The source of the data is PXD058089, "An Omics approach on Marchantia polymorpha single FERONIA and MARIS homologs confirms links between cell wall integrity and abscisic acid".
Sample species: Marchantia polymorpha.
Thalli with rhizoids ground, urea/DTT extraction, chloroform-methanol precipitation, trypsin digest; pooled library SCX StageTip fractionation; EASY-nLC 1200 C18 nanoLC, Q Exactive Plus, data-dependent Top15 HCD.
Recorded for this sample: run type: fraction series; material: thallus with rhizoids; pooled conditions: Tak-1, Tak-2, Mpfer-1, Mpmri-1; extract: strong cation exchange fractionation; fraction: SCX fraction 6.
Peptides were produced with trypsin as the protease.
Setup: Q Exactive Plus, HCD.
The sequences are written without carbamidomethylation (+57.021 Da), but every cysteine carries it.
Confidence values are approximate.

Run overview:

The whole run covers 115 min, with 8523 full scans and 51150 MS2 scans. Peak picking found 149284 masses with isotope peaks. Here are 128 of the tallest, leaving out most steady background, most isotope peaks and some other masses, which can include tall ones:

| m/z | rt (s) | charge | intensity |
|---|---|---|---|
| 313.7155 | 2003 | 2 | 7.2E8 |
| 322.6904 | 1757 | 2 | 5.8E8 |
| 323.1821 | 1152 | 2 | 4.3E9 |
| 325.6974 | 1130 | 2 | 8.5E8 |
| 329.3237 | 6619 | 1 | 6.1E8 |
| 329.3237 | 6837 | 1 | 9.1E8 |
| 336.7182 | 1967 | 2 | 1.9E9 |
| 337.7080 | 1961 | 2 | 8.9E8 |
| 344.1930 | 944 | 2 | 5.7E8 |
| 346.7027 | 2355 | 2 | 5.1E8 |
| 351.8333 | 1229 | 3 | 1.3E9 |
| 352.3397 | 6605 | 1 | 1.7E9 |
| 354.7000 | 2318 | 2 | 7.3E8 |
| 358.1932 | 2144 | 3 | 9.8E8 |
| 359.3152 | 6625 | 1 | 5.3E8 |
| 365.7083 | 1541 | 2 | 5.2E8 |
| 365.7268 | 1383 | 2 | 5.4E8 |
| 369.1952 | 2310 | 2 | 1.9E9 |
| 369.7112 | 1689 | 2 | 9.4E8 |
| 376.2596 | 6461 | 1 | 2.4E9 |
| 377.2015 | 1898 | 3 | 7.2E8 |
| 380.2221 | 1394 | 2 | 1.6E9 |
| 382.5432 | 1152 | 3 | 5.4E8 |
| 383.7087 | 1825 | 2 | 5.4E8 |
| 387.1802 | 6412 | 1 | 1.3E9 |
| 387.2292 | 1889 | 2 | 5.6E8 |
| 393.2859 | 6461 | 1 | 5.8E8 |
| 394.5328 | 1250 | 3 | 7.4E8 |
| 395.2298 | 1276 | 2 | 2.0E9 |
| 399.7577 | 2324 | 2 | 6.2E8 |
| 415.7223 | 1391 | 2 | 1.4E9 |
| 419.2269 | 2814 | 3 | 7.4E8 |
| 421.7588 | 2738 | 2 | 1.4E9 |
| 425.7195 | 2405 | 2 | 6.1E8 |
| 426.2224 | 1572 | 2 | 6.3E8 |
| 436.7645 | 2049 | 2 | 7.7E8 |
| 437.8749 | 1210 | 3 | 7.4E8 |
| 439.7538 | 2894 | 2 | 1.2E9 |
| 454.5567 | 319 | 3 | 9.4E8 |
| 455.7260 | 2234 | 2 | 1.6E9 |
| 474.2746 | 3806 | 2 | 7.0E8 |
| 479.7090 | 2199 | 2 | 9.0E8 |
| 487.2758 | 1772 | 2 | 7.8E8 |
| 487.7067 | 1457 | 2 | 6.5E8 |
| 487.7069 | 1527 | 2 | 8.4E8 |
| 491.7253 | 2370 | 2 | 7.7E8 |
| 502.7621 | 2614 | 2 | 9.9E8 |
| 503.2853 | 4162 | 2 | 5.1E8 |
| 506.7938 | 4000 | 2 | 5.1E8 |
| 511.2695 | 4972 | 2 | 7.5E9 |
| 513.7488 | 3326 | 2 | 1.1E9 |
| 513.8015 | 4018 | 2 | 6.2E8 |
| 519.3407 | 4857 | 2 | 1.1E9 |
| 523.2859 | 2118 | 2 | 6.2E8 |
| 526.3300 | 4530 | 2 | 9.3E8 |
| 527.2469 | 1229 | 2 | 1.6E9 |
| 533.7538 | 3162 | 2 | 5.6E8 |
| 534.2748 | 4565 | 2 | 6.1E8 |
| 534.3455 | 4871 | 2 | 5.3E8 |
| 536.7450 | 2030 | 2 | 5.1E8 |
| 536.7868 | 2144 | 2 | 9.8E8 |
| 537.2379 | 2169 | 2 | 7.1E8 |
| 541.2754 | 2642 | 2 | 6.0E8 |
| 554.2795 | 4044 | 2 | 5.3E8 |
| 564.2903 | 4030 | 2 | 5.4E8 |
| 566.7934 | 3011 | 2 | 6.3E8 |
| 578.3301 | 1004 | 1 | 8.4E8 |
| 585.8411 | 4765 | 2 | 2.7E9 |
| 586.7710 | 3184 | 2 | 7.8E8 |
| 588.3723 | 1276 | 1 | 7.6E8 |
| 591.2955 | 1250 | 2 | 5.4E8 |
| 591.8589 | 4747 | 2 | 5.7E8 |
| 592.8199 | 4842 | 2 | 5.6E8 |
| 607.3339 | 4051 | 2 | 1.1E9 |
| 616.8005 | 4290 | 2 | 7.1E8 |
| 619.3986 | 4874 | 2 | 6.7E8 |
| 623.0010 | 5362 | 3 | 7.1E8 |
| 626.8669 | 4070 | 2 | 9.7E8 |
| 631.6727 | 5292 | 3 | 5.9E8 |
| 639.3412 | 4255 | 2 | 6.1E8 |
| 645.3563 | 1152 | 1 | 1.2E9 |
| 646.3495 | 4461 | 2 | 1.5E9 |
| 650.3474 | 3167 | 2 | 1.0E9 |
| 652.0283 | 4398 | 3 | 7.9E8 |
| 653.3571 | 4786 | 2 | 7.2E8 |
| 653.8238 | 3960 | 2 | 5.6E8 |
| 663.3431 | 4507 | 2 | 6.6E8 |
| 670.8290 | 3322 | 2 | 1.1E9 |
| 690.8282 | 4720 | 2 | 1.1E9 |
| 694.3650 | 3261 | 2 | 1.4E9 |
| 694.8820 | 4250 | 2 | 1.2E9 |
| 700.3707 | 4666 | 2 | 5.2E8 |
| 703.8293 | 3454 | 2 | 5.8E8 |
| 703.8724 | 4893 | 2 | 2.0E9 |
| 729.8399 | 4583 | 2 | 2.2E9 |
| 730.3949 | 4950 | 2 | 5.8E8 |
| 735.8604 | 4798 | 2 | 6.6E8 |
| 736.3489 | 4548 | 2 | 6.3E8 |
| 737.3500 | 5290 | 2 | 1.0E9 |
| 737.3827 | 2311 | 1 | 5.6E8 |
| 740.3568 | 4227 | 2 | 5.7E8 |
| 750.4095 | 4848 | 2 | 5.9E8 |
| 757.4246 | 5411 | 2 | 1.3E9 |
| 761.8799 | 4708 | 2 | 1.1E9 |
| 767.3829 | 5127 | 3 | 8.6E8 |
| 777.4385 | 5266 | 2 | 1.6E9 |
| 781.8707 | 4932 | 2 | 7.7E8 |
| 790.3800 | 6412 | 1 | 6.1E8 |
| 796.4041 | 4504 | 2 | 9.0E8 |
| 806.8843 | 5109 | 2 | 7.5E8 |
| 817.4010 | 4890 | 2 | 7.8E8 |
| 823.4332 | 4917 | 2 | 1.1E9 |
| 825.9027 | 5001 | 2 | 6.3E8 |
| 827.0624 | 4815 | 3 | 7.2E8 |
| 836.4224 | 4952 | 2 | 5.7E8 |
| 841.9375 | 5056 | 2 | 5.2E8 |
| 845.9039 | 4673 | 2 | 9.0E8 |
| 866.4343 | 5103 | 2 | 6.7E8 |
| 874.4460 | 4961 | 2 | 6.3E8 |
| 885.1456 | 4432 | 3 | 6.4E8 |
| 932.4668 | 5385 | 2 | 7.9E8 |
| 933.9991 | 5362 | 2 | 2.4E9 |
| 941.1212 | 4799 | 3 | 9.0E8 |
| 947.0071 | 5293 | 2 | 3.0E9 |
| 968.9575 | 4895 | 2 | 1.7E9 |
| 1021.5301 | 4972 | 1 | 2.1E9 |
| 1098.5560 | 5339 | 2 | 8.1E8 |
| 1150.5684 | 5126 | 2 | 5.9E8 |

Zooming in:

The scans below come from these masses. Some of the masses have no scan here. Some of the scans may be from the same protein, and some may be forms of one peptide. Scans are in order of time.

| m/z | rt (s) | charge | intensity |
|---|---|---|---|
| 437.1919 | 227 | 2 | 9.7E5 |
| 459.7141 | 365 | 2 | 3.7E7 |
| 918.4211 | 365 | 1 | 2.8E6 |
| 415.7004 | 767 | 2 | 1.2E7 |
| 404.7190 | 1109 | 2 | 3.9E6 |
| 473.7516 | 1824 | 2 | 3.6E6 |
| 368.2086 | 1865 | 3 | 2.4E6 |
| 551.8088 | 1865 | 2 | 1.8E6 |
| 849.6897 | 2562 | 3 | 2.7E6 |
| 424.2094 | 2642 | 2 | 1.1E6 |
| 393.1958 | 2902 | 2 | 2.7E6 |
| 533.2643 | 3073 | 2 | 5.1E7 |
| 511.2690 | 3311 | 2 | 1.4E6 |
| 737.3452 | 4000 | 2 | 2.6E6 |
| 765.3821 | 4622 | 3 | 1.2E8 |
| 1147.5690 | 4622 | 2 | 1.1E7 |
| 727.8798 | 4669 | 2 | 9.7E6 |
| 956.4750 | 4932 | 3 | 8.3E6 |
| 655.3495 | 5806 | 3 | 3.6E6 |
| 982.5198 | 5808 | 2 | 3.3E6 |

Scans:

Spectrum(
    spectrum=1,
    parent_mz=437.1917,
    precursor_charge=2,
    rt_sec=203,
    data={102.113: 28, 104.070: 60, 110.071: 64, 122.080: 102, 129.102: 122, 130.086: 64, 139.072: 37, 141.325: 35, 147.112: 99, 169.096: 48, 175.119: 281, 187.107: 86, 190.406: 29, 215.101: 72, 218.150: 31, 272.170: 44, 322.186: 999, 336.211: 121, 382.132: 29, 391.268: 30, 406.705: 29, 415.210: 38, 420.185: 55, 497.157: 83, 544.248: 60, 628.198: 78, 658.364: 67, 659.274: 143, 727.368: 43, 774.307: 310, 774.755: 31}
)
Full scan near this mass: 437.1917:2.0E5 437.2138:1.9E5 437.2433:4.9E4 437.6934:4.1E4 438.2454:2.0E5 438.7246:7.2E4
Peaks accounted for: 147.112 (y1), 415.210 (y3), 544.248 (y4), 659.274 (y5), 774.307 (y6), 215.101 (b2), 129.102 (y1-H2O), 130.086 (y1-NH3), 187.107 (a2), 382.132 (internal-DEH), 497.157 (internal-DDEH), 110.071 (immonium H)
Leading candidate: VDDEHMK
Confidence: near certain, 99%
From: MPN domain-containing protein (AXG93_154s1090, A0A176VL14)

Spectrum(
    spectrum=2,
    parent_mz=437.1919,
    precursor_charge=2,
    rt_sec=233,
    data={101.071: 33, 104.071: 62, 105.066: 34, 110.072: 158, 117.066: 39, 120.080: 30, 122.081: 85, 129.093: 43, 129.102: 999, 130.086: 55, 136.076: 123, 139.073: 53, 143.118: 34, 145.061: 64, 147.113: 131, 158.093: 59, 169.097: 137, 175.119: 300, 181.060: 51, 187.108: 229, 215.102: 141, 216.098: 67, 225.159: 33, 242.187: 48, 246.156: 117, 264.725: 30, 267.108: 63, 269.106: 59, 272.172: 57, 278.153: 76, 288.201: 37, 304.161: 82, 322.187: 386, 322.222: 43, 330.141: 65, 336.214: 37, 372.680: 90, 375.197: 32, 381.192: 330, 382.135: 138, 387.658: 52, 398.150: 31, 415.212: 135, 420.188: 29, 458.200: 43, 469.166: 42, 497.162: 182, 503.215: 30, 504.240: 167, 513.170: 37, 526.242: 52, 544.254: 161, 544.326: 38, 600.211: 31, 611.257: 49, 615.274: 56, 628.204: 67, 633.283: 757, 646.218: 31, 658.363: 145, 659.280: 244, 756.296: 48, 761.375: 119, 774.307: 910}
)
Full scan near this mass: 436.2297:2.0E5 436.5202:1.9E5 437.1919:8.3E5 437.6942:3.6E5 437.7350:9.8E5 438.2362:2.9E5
The same precursor as scan 1. The peaks in common include scan 1's b2, y1, y3, y4, y5 and y6.
Peaks accounted for: 147.113 (y1), 278.153 (y2), 415.212 (y3), 544.254 (y4), 659.280 (y5), 330.141 (y5^2), 774.307 (y6), 387.658 (y6^2), 215.102 (b2), 129.102 (y1-H2O), 130.086 (y1-NH3), 526.242 (y4-H2O), 756.296 (y6-H2O), 187.108 (a2), 382.135 (internal-DEH), 398.150 (internal-EHM), 497.162 (internal-DDEH), 110.072 (immonium H)
Leading candidate: VDDEHMK
Confidence: near certain, 99%
From: MPN domain-containing protein (AXG93_154s1090, A0A176VL14)

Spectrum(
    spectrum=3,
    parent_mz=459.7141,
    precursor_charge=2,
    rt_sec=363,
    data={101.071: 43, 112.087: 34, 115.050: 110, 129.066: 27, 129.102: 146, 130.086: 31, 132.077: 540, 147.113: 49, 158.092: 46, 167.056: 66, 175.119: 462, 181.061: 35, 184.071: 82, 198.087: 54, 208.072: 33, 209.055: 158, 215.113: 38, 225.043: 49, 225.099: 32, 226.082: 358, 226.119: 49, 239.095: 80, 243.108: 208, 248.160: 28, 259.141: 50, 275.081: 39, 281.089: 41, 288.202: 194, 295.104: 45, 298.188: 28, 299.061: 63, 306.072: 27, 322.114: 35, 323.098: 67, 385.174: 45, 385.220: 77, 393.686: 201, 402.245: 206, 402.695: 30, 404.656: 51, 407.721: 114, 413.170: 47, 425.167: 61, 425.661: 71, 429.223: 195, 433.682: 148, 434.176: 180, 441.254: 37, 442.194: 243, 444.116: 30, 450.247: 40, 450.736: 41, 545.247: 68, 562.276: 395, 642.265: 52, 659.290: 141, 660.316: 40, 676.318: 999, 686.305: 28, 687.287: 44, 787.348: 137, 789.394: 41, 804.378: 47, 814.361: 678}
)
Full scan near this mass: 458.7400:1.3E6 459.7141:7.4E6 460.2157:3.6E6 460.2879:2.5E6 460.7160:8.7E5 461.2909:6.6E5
Peaks accounted for: 175.119 (y1), 288.202 (y2), 402.245 (y3), 562.276 (y4), 676.318 (y5), 804.378 (y6), 402.695 (y6^2), 243.108 (b2), 158.092 (y1-NH3), 385.220 (y3-NH3), 545.247 (y4-NH3), 659.290 (y5-NH3), 787.348 (y6-NH3), 225.099 (b2-H2O), 226.082 (b2-NH3), 215.113 (a2), 275.081 (internal-NC), 101.071 (immonium Q), 112.087 (immonium R-NH3)
Leading candidate: NQNCNLR
Confidence: near certain, 99%
From: Glutamate dehydrogenase (AXG93_4080s1010, A0A176VW80)

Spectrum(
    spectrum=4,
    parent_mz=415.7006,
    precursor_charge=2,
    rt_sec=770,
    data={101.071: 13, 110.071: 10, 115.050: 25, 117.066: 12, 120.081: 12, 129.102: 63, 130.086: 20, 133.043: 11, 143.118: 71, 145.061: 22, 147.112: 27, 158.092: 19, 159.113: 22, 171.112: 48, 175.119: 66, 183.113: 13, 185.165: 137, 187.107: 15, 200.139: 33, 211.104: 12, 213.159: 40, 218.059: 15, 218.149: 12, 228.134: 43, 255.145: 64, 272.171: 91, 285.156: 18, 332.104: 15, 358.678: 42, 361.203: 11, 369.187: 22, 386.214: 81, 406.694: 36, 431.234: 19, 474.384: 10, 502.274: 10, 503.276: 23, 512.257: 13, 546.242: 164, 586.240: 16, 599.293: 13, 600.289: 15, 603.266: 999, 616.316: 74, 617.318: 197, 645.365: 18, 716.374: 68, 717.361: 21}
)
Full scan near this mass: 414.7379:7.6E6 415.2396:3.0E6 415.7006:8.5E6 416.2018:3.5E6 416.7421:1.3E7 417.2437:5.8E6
Peaks accounted for: 175.119 (y1), 272.171 (y2), 386.214 (y3), 546.242 (y4), 603.266 (y5), 358.678 (y6^2), 115.050 (b2), 228.134 (b3), 285.156 (b4), 158.092 (y1-NH3), 255.145 (y2-NH3), 369.187 (y3-NH3), 586.240 (y5-NH3), 200.139 (a3), 406.694 (prec-H2O^2), 143.118 (internal-GI-CO), 171.112 (internal-GI), 218.059 (internal-GC), 332.104 (internal-GCN), 133.043 (immonium C(cam))
Leading candidate: GGIGCNPR
Confidence: near certain, 99%
From: Glutamate dehydrogenase (AXG93_4080s1010, A0A176VW80)

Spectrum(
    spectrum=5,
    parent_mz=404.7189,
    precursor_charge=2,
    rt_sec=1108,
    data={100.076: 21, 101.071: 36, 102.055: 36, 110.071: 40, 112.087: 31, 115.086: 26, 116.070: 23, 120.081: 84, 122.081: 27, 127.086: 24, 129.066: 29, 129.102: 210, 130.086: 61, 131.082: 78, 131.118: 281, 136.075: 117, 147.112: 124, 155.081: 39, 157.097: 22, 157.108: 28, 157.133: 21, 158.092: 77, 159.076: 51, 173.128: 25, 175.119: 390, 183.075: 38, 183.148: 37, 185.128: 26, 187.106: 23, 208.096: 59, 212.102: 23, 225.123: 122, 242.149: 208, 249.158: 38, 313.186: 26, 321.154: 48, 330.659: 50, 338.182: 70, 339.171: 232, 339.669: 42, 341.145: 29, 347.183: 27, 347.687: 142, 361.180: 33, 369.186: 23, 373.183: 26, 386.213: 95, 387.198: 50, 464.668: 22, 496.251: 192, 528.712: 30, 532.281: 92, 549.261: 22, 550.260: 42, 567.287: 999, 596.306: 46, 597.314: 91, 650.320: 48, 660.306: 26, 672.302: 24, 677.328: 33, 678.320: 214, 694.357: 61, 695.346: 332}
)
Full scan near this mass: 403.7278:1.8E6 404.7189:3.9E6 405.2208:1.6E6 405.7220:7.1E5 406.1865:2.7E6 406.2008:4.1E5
Peaks accounted for: 175.119 (y1), 338.182 (y2), 496.251 (y4), 567.287 (y5), 695.346 (y6), 242.149 (b2), 313.186 (b3), 157.108 (y1-H2O), 158.092 (y1-NH3), 321.154 (y2-NH3), 550.260 (y5-NH3), 678.320 (y6-NH3), 339.171 (y6-H2O^2), 225.123 (b2-NH3), 129.066 (internal-AG), 131.082 (internal-GT-CO), 159.076 (internal-GT), 101.071 (immonium Q), 112.087 (immonium R-NH3), 136.075 (immonium Y)
Leading candidate: IQAGTYR
Confidence: near certain, 99%
From: Hydroxyisourate hydrolase (Mp_4g21780, A0AAF6BCE5)

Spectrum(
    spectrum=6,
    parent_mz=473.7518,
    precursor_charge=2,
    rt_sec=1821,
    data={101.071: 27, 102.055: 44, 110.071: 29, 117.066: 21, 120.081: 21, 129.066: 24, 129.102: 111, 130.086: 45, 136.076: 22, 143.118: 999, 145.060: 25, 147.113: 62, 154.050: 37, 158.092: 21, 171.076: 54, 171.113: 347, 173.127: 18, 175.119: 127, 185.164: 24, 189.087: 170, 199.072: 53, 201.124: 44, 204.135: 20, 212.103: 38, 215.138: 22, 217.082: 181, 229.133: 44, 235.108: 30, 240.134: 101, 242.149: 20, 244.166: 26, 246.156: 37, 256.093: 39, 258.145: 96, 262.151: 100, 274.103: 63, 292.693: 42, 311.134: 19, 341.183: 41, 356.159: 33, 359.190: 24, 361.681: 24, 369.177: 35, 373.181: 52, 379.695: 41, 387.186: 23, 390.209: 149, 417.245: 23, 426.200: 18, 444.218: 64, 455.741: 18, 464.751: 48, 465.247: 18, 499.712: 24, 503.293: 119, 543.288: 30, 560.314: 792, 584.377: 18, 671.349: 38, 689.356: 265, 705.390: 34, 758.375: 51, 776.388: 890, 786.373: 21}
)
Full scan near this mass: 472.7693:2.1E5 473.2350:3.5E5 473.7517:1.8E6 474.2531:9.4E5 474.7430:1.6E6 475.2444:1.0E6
Peaks accounted for: 175.119 (y1), 262.151 (y2), 390.209 (y3), 503.293 (y4), 560.314 (y5), 689.356 (y6), 776.388 (y7), 171.113 (b2), 258.145 (b3), 387.186 (b4), 158.092 (y1-NH3), 373.181 (y3-NH3), 543.288 (y5-NH3), 671.349 (y6-H2O), 758.375 (y7-H2O), 379.695 (y7-H2O^2), 240.134 (b3-H2O), 369.177 (b4-H2O), 426.200 (b5-H2O), 143.118 (a2), 359.190 (a4), 173.127 (internal-LS-CO), 189.087 (internal-SE-CO), 199.072 (internal-SE-H2O), 201.124 (internal-LS), 217.082 (internal-SE), 242.149 (internal-LQ), 256.093 (internal-SEG-H2O), 274.103 (internal-SEG), 101.071 (immonium Q), 102.055 (immonium E)
Leading candidate: GLSEGLQSR
Confidence: near certain, 99%
From: Mitochondrial import inner membrane translocase subunit TIM23 (AXG93_2550s1530, A0A176VLL0)

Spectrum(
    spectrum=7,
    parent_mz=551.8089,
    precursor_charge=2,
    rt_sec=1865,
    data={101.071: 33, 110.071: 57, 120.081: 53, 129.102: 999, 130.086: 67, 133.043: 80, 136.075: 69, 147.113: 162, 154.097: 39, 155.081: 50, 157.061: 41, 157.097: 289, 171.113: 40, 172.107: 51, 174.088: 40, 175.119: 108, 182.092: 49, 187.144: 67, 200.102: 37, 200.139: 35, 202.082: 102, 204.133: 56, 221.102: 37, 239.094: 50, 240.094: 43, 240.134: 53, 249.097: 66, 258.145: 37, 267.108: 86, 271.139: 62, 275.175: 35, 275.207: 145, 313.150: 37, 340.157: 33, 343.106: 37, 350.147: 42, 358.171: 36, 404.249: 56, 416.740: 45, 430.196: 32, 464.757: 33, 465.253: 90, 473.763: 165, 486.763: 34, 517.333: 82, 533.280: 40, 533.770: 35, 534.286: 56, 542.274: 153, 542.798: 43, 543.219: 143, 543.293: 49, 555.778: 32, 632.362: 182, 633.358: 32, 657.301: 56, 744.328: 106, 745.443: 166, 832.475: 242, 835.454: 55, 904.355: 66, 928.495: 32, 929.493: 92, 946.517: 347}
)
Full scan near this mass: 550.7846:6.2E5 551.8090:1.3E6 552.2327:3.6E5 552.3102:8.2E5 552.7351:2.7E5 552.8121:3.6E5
Peaks accounted for: 147.113 (y1), 275.207 (y2), 404.249 (y3), 517.333 (y4), 632.362 (y5), 745.443 (y6), 832.475 (y7), 416.740 (y7^2), 946.517 (y8), 473.763 (y8^2), 157.097 (b2), 271.139 (b3), 358.171 (b4), 130.086 (y1-NH3), 929.493 (y8-NH3), 464.757 (y8-H2O^2), 465.253 (y8-NH3^2), 340.157 (b4-H2O), 129.102 (a2), 542.798 (prec-H2O^2), 543.293 (prec-NH3^2), 174.088 (internal-NS-CO), 202.082 (internal-NS), 240.134 (internal-EK-H2O), 258.145 (internal-EK)
Leading candidate: GVNSLDIEKK
Confidence: near certain, 99%
From: Peptidase C1A papain C-terminal domain-containing protein (Mp_6g00510, A0AAF6BM32)
Likely interfering peptide: QACSDGFYR, charge 2, m/z 552.23; its peaks: 175.119 (y1), 200.102 (b2), 542.274 (y4), 657.301 (y5), 744.328 (y6), 904.355 (y7)

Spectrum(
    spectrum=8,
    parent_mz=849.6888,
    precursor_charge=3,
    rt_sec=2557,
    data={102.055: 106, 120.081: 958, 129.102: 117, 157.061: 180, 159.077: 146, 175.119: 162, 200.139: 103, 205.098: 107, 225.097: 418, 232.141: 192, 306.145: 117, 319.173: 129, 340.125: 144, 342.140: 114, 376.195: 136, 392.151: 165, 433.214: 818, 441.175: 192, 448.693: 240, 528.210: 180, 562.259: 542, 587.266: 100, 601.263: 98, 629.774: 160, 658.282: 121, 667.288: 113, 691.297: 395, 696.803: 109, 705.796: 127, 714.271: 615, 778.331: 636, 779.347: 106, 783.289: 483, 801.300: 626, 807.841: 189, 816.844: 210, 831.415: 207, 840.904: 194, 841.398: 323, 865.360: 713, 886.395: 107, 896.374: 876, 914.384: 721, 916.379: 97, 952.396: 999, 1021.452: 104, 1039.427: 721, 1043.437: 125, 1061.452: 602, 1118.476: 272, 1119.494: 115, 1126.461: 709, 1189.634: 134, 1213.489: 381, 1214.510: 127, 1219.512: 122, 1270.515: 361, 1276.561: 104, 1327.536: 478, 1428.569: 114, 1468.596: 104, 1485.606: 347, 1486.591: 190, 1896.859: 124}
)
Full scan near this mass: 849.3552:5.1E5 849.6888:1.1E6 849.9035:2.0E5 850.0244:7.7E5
Peaks accounted for: 175.119 (y1), 232.141 (y2), 319.173 (y3), 376.195 (y4), 433.214 (y5), 562.259 (y6), 691.297 (y7), 778.331 (y8), 865.360 (y9), 952.396 (y10), 1039.427 (y11), 1126.461 (y12), 1213.489 (y13), 1270.515 (y14), 1327.536 (y15), 1428.569 (y16), 1485.606 (y17), 816.844 (y18^2), 225.097 (b2), 340.125 (b3), 441.175 (b4), 528.210 (b5), 714.271 (b7), 801.300 (b8), 914.384 (b9), 1061.452 (b10), 1118.476 (b11), 1219.512 (b12), 1276.561 (b13), 667.288 (b14^2), 705.796 (y16-H2O^2), 1468.596 (y17-NH3), 807.841 (y18-H2O^2), 783.289 (b8-H2O), 392.151 (b8-H2O^2), 896.374 (b9-H2O), 448.693 (b9-H2O^2), 1043.437 (b10-H2O), 601.263 (b12-H2O^2), 629.774 (b13-H2O^2), 658.282 (b14-H2O^2), 886.395 (a9), 159.077 (internal-GT), 205.098 (internal-FG), 306.145 (internal-FGT), 102.055 (immonium E), 120.081 (immonium F)
Leading candidate: SHDTSGESIFGTGGSSSSSSEEGGSGR via the M+1 peak
Confidence: near certain, 99%
From: Mitochondrial import inner membrane translocase subunit TIM23 (AXG93_2550s1530, A0A176VLL0)

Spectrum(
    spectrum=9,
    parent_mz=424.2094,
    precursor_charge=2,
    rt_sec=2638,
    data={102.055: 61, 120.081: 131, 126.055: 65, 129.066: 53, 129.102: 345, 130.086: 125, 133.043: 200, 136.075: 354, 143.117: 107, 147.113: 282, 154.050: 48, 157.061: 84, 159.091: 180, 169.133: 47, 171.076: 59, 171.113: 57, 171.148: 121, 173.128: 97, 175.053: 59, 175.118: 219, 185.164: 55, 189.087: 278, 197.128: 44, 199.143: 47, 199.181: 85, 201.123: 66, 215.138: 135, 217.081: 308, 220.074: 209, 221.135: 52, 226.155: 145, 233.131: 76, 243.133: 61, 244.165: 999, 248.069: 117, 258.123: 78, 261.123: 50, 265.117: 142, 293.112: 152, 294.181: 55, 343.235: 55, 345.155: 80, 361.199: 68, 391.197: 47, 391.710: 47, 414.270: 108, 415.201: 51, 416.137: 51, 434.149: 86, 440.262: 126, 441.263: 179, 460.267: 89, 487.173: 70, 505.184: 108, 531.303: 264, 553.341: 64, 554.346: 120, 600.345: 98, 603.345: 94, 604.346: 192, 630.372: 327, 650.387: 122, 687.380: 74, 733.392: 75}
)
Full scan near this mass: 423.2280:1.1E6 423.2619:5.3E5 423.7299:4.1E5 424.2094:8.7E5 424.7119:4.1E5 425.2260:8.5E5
Peaks accounted for: 147.113 (y1), 244.165 (y2), 343.235 (y3), 414.270 (y4), 600.345 (y5), 687.380 (y6), 248.069 (b2), 434.149 (b3), 505.184 (b4), 129.102 (y1-H2O), 130.086 (y1-NH3), 226.155 (y2-H2O), 416.137 (b3-H2O), 487.173 (b4-H2O), 133.043 (a1), 220.074 (a2), 415.201 (prec-H2O^2), 345.155 (internal-SWA), 159.091 (immonium W)
Leading candidate: CSWAVPK
Confidence: near certain, 99%
From: Peptidase C1A papain C-terminal domain-containing protein (Mp_6g00510, A0AAF6BM32)

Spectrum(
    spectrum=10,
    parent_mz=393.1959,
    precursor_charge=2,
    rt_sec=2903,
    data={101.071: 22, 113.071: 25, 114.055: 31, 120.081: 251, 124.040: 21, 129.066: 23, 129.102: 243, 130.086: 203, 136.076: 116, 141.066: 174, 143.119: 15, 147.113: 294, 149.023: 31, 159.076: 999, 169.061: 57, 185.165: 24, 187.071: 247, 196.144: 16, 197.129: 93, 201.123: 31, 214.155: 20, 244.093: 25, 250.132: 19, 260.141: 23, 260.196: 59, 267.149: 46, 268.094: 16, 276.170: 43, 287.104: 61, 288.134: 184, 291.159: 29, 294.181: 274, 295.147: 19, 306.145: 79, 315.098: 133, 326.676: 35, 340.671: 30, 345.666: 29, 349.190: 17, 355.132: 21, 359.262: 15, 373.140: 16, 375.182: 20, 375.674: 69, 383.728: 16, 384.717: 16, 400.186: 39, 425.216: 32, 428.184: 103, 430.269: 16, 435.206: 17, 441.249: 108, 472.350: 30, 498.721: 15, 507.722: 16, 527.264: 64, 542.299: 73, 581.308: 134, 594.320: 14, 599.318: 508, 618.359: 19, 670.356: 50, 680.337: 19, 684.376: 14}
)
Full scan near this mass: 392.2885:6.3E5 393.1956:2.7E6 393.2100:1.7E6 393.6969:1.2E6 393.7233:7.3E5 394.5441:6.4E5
Peaks accounted for: 147.113 (y1), 294.181 (y2), 441.249 (y3), 542.299 (y4), 599.318 (y5), 670.356 (y6), 187.071 (b2), 244.093 (b3), 129.102 (y1-H2O), 130.086 (y1-NH3), 276.170 (y2-H2O), 581.308 (y5-H2O), 291.159 (y5-H2O^2), 326.676 (y6-H2O^2), 169.061 (b2-H2O), 159.076 (a2), 101.071 (internal-AG-CO), 129.066 (internal-AG), 288.134 (internal-GTF-H2O), 306.145 (internal-GTF), 120.081 (immonium F)
Leading candidate: DAGTFFK
Confidence: near certain, 99%
From: Cytochrome P450 (AXG93_2956s1230, A0A176WCA9)

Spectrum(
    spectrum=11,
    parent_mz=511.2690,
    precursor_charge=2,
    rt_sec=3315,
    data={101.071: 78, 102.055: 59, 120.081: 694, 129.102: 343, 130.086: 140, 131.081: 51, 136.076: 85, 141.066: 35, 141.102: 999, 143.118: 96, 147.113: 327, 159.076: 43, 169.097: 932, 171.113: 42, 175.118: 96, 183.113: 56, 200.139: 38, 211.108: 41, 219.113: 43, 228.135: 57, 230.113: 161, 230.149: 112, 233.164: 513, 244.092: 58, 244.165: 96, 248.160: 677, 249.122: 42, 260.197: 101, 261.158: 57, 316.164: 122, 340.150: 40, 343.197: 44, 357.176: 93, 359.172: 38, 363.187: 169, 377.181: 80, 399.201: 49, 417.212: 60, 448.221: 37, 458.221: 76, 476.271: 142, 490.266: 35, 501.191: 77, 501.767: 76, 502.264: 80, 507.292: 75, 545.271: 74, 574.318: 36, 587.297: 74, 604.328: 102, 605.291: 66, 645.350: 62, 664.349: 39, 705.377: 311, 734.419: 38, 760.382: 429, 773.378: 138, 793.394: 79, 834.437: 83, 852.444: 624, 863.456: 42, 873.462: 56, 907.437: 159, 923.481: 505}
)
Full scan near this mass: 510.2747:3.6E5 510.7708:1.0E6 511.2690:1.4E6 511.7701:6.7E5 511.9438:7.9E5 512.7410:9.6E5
Peaks accounted for: 147.113 (y1), 507.292 (y4), 734.419 (y6), 863.456 (y7), 159.076 (b2), 129.102 (y1-H2O), 130.086 (y1-NH3), 343.197 (y3-NH3), 490.266 (y4-NH3), 141.066 (b2-H2O), 131.081 (a2), 502.264 (prec-H2O^2), 102.055 (immonium E), 120.081 (immonium F)
Leading candidate: ASENIFNVK
Confidence: likely, 75%
From: Smr domain-containing protein (Mp_1g15340, A0AAF6AQF5), if the peptide is right

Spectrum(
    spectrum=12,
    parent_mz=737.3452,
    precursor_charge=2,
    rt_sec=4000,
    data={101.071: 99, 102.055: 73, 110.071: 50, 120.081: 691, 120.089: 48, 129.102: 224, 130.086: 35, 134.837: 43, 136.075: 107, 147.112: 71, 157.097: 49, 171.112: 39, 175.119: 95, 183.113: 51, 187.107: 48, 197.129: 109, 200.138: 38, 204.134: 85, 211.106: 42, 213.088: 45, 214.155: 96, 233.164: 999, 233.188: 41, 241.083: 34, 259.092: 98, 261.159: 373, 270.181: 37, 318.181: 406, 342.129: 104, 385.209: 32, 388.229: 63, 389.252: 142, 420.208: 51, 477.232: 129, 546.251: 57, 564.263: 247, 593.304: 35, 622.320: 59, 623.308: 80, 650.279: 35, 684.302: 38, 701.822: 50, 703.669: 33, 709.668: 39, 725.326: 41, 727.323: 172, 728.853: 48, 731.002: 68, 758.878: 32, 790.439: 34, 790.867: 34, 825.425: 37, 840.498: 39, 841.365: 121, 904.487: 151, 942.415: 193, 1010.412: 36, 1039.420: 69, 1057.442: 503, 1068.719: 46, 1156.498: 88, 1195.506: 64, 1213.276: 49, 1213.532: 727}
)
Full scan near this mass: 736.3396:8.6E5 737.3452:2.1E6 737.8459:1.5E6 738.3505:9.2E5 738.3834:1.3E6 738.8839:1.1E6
Peaks accounted for: 147.112 (y1), 204.134 (y2), 420.208 (y4), 477.232 (y5), 564.263 (y6), 727.323 (y7), 841.365 (y8), 942.415 (y9), 1057.442 (y10), 1156.498 (y11), 1213.532 (y12), 261.159 (b2), 318.181 (b3), 129.102 (y1-H2O), 130.086 (y1-NH3), 187.107 (y2-NH3), 546.251 (y6-H2O), 233.164 (a2), 157.097 (internal-GV), 171.112 (internal-LG), 270.181 (internal-LGV), 385.209 (internal-LGVD), 120.081 (immonium F), 136.075 (immonium Y)
Leading candidate: FLGVDTNYSGTDGK
Confidence: near certain, 99%
From: Cytochrome P450 (AXG93_2956s1230, A0A176WCA9)

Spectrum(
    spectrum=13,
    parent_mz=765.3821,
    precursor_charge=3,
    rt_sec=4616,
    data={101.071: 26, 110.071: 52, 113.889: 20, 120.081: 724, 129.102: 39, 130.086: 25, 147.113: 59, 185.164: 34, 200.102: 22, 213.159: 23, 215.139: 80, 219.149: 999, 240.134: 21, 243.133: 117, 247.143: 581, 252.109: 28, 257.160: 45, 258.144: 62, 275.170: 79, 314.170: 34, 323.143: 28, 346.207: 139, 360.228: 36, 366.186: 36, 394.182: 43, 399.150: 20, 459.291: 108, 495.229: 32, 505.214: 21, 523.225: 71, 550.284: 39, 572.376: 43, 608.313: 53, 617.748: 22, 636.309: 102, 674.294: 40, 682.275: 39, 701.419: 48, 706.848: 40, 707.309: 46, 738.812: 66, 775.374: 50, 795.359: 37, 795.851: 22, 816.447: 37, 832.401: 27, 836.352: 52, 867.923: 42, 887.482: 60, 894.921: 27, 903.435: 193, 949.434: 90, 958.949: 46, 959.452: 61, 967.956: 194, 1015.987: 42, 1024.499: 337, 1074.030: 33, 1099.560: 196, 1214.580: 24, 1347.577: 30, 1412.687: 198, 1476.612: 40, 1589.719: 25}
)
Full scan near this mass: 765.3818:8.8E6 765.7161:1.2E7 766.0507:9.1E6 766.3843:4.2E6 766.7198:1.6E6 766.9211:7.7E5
Peaks accounted for: 147.113 (y1), 275.170 (y2), 346.207 (y3), 459.291 (y4), 572.376 (y5), 701.419 (y6), 816.447 (y7), 887.482 (y8), 1099.560 (y10), 550.284 (y10^2), 1214.580 (y11), 1412.687 (y13), 706.848 (y13^2), 775.374 (y14^2), 832.401 (y15^2), 867.923 (y16^2), 903.435 (y17^2), 967.956 (y18^2), 1024.499 (y19^2), 1074.030 (y20^2), 247.143 (b2), 360.228 (b3), 129.102 (y1-H2O), 130.086 (y1-NH3), 257.160 (y2-H2O), 258.144 (y2-NH3), 894.921 (y17-NH3^2), 958.949 (y18-H2O^2), 959.452 (y18-NH3^2), 1015.987 (y19-NH3^2), 219.149 (a2), 185.164 (internal-VI-CO), 200.102 (internal-AQ), 213.159 (internal-VI), 215.139 (internal-IE-CO), 243.133 (internal-IE), 252.109 (internal-NH), 314.170 (internal-IEA), 323.143 (internal-ANH), 394.182 (internal-AANH), 399.150 (internal-DPDA), 101.071 (immonium Q), 110.071 (immonium H), 120.081 (immonium F)
Leading candidate: FVIEAANHPTDPDADEILAQK
Confidence: near certain, 99%
From: Glutamate dehydrogenase (AXG93_4080s1010, A0A176VW80)

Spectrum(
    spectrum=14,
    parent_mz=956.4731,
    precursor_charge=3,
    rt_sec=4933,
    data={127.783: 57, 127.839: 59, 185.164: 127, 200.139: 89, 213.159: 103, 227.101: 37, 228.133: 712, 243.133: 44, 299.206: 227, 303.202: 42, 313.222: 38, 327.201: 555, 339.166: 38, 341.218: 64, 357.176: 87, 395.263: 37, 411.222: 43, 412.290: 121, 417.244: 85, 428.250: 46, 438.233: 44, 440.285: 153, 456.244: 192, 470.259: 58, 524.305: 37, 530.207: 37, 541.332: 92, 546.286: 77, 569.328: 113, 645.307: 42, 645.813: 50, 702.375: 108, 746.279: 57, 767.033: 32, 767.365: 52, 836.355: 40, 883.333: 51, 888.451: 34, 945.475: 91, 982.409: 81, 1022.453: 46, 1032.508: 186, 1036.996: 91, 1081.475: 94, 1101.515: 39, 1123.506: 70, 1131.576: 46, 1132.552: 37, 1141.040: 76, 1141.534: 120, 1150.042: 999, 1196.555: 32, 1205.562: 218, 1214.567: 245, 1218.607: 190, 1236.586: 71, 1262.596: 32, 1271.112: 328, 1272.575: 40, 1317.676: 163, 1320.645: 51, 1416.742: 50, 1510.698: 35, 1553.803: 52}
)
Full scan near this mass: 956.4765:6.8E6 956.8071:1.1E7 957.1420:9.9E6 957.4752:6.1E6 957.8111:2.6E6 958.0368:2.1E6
Peaks accounted for: 303.202 (y3), 417.244 (y4), 546.286 (y5), 702.375 (y7), 888.451 (y8), 945.475 (y9), 1032.508 (y10), 1131.576 (y11), 1218.607 (y12), 1317.676 (y13), 1416.742 (y14), 1553.803 (y15), 1036.996 (y20^2), 1101.515 (y21^2), 1150.042 (y22^2), 1214.567 (y23^2), 1271.112 (y24^2), 1320.645 (y25^2), 228.133 (b3), 327.201 (b4), 440.285 (b5), 569.328 (b6), 1141.040 (y22-H2O^2), 1141.534 (y22-NH3^2), 1205.562 (y23-H2O^2), 1262.596 (y24-NH3^2), 200.139 (a3), 299.206 (a4), 412.290 (a5), 541.332 (a6), 185.164 (internal-IV-CO), 213.159 (internal-IV), 227.101 (internal-EP), 243.133 (internal-IE), 530.207 (internal-PESTD)
Leading candidate: GGIVIEPESTDTDHVVSVSGWGVENGVK
Confidence: near certain, 99%
From: Peptidase C1A papain C-terminal domain-containing protein (Mp_6g00510, A0AAF6BM32)

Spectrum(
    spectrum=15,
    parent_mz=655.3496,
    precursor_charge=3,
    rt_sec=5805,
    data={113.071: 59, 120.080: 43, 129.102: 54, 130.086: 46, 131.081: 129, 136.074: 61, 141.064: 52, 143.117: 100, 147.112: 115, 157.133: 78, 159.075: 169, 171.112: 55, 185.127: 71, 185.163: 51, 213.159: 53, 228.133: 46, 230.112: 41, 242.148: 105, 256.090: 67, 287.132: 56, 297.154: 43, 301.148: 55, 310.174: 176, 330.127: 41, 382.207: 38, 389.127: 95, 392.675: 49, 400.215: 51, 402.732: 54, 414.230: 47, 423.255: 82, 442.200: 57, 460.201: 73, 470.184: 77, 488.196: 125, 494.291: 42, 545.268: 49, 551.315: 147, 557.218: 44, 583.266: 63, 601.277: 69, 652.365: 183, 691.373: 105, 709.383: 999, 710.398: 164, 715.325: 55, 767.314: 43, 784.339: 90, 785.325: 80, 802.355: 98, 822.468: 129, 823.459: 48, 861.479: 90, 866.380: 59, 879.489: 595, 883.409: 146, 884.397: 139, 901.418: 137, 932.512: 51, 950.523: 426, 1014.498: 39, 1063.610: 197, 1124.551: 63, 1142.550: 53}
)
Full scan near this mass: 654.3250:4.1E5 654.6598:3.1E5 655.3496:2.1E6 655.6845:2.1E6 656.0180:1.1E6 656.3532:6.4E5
Peaks accounted for: 147.112 (y1), 310.174 (y2), 423.255 (y3), 494.291 (y4), 551.315 (y5), 652.365 (y6), 709.383 (y7), 822.468 (y8), 879.489 (y9), 950.523 (y10), 1063.610 (y11), 159.075 (b2), 389.127 (b4), 488.196 (b5), 601.277 (b6), 715.325 (b7), 802.355 (b8), 901.418 (b9), 1014.498 (b10), 1142.550 (b12), 129.102 (y1-H2O), 130.086 (y1-NH3), 691.373 (y7-H2O), 402.732 (y8-H2O^2), 861.479 (y9-H2O), 932.512 (y10-H2O), 141.064 (b2-H2O), 256.090 (b3-H2O), 470.184 (b5-H2O), 583.266 (b6-H2O), 784.339 (b8-H2O), 785.325 (b8-NH3), 883.409 (b9-H2O), 884.397 (b9-NH3), 1124.551 (b12-H2O), 131.081 (a2), 460.201 (a5), 143.117 (internal-GL-CO), 157.133 (internal-IA-CO), 171.112 (internal-GL), 185.127 (internal-IA), 185.163 (internal-VL-CO), 213.159 (internal-VL), 228.133 (internal-LN), 230.112 (internal-TGA), 242.148 (internal-IAG), 287.132 (internal-GTGA), 301.148 (internal-NSV), 330.127 (internal-DDV), 414.230 (internal-VLNS), 136.074 (immonium Y)
Leading candidate: GTDDVLNSVIAGLGTGALYK
Confidence: near certain, 99%
From: Mitochondrial import inner membrane translocase subunit TIM23 (AXG93_2550s1530, A0A176VLL0)

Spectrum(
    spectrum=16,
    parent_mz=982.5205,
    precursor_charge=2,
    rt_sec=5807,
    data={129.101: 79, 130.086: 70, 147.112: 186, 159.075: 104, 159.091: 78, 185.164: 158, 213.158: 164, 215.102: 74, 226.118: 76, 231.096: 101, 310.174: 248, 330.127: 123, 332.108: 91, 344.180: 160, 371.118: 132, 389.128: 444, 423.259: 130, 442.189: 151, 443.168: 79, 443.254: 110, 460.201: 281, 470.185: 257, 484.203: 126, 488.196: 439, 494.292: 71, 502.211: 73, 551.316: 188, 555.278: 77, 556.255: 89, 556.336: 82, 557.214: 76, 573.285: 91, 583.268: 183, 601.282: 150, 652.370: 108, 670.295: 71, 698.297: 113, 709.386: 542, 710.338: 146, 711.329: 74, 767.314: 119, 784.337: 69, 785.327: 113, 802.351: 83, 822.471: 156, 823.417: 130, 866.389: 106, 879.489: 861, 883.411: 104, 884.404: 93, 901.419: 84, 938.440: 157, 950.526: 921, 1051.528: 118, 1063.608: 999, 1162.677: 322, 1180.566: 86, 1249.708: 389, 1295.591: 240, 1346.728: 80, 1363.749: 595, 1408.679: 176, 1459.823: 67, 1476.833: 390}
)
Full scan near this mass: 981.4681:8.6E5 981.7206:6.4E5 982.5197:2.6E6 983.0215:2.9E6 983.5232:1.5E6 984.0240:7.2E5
Same neutral mass as scan 15, at another charge and at about the same time. Shared peaks include that scan's y3, y4, y5, y7, y8, y9, y10 and y11.
Peaks accounted for: 147.112 (y1), 310.174 (y2), 423.259 (y3), 494.292 (y4), 551.316 (y5), 709.386 (y7), 822.471 (y8), 879.489 (y9), 950.526 (y10), 1063.608 (y11), 1162.677 (y12), 1249.708 (y13), 1363.749 (y14), 1476.833 (y15), 159.075 (b2), 389.128 (b4), 488.196 (b5), 601.282 (b6), 802.351 (b8), 901.419 (b9), 129.101 (y1-H2O), 130.086 (y1-NH3), 1346.728 (y14-NH3), 371.118 (b4-H2O), 470.185 (b5-H2O), 583.268 (b6-H2O), 698.297 (b7-NH3), 784.337 (b8-H2O), 785.327 (b8-NH3), 883.411 (b9-H2O), 460.201 (a5), 573.285 (a6), 185.164 (internal-VL-CO), 213.158 (internal-VL), 215.102 (internal-DV), 330.127 (internal-DDV), 332.108 (internal-TDD)
Leading candidate: GTDDVLNSVIAGLGTGALYK
Confidence: near certain, 99%
From: Mitochondrial import inner membrane translocase subunit TIM23 (AXG93_2550s1530, A0A176VLL0)

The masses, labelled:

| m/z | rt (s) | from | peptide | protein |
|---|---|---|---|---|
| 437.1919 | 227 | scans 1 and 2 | VDDEHMK | MPN domain-containing protein (A0A176VL14) |
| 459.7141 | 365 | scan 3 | NQNCNLR | Glutamate dehydrogenase (A0A176VW80) |
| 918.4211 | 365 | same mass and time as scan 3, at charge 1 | NQNCNLR | Glutamate dehydrogenase (A0A176VW80) |
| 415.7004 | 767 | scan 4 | GGIGCNPR | Glutamate dehydrogenase (A0A176VW80) |
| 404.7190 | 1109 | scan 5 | IQAGTYR | Hydroxyisourate hydrolase (A0AAF6BCE5) |
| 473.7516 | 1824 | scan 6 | GLSEGLQSR | Mitochondrial import inner membrane translocase subunit TIM23 (A0A176VLL0) |
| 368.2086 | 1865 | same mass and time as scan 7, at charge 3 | GVNSLDIEKK | Peptidase C1A papain C-terminal domain-containing protein (A0AAF6BM32) |
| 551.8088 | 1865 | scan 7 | GVNSLDIEKK | Peptidase C1A papain C-terminal domain-containing protein (A0AAF6BM32) |
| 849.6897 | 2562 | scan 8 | SHDTSGESIFGTGGSSSSSSEEGGSGR via the M+1 peak | Mitochondrial import inner membrane translocase subunit TIM23 (A0A176VLL0) |
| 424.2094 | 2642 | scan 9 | CSWAVPK | Peptidase C1A papain C-terminal domain-containing protein (A0AAF6BM32) |
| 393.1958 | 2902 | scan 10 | DAGTFFK | Cytochrome P450 (A0A176WCA9) |
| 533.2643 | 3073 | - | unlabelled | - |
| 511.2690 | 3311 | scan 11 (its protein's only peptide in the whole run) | ASENIFNVK (uncertain) | Smr domain-containing protein (A0AAF6AQF5), if the peptide is right (rests on one peptide) |
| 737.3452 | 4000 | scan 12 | FLGVDTNYSGTDGK | Cytochrome P450 (A0A176WCA9) |
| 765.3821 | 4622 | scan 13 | FVIEAANHPTDPDADEILAQK | Glutamate dehydrogenase (A0A176VW80) |
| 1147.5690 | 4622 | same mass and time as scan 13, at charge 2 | FVIEAANHPTDPDADEILAQK | Glutamate dehydrogenase (A0A176VW80) |
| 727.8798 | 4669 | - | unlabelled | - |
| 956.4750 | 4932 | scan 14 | GGIVIEPESTDTDHVVSVSGWGVENGVK | Peptidase C1A papain C-terminal domain-containing protein (A0AAF6BM32) |
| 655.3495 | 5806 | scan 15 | GTDDVLNSVIAGLGTGALYK | Mitochondrial import inner membrane translocase subunit TIM23 (A0A176VLL0) |
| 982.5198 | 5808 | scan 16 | GTDDVLNSVIAGLGTGALYK | Mitochondrial import inner membrane translocase subunit TIM23 (A0A176VLL0) |

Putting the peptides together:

- Scans 3, 4 and 13: 3 peptides of Glutamate dehydrogenase (AXG93_4080s1010, A0A176VW80). These scans cover residues 103-110, 306-326 and 383-389 of its 411 residues.
- Scans 6, 8, 15 and 16: 3 peptides of Mitochondrial import inner membrane translocase subunit TIM23 (AXG93_2550s1530, A0A176VLL0). These scans cover residues 126-152, 217-225 and 272-291 of its 326 residues.
- Scans 7, 9 and 14: 3 peptides of Peptidase C1A papain C-terminal domain-containing protein (Mp_6g00510, A0AAF6BM32). These scans cover residues 266-293 and 316-332 of its 346 residues.
- Scans 10 and 12: 2 peptides of Cytochrome P450 (AXG93_2956s1230, A0A176WCA9). These scans cover residues 432-445 and 490-496 of its 515 residues.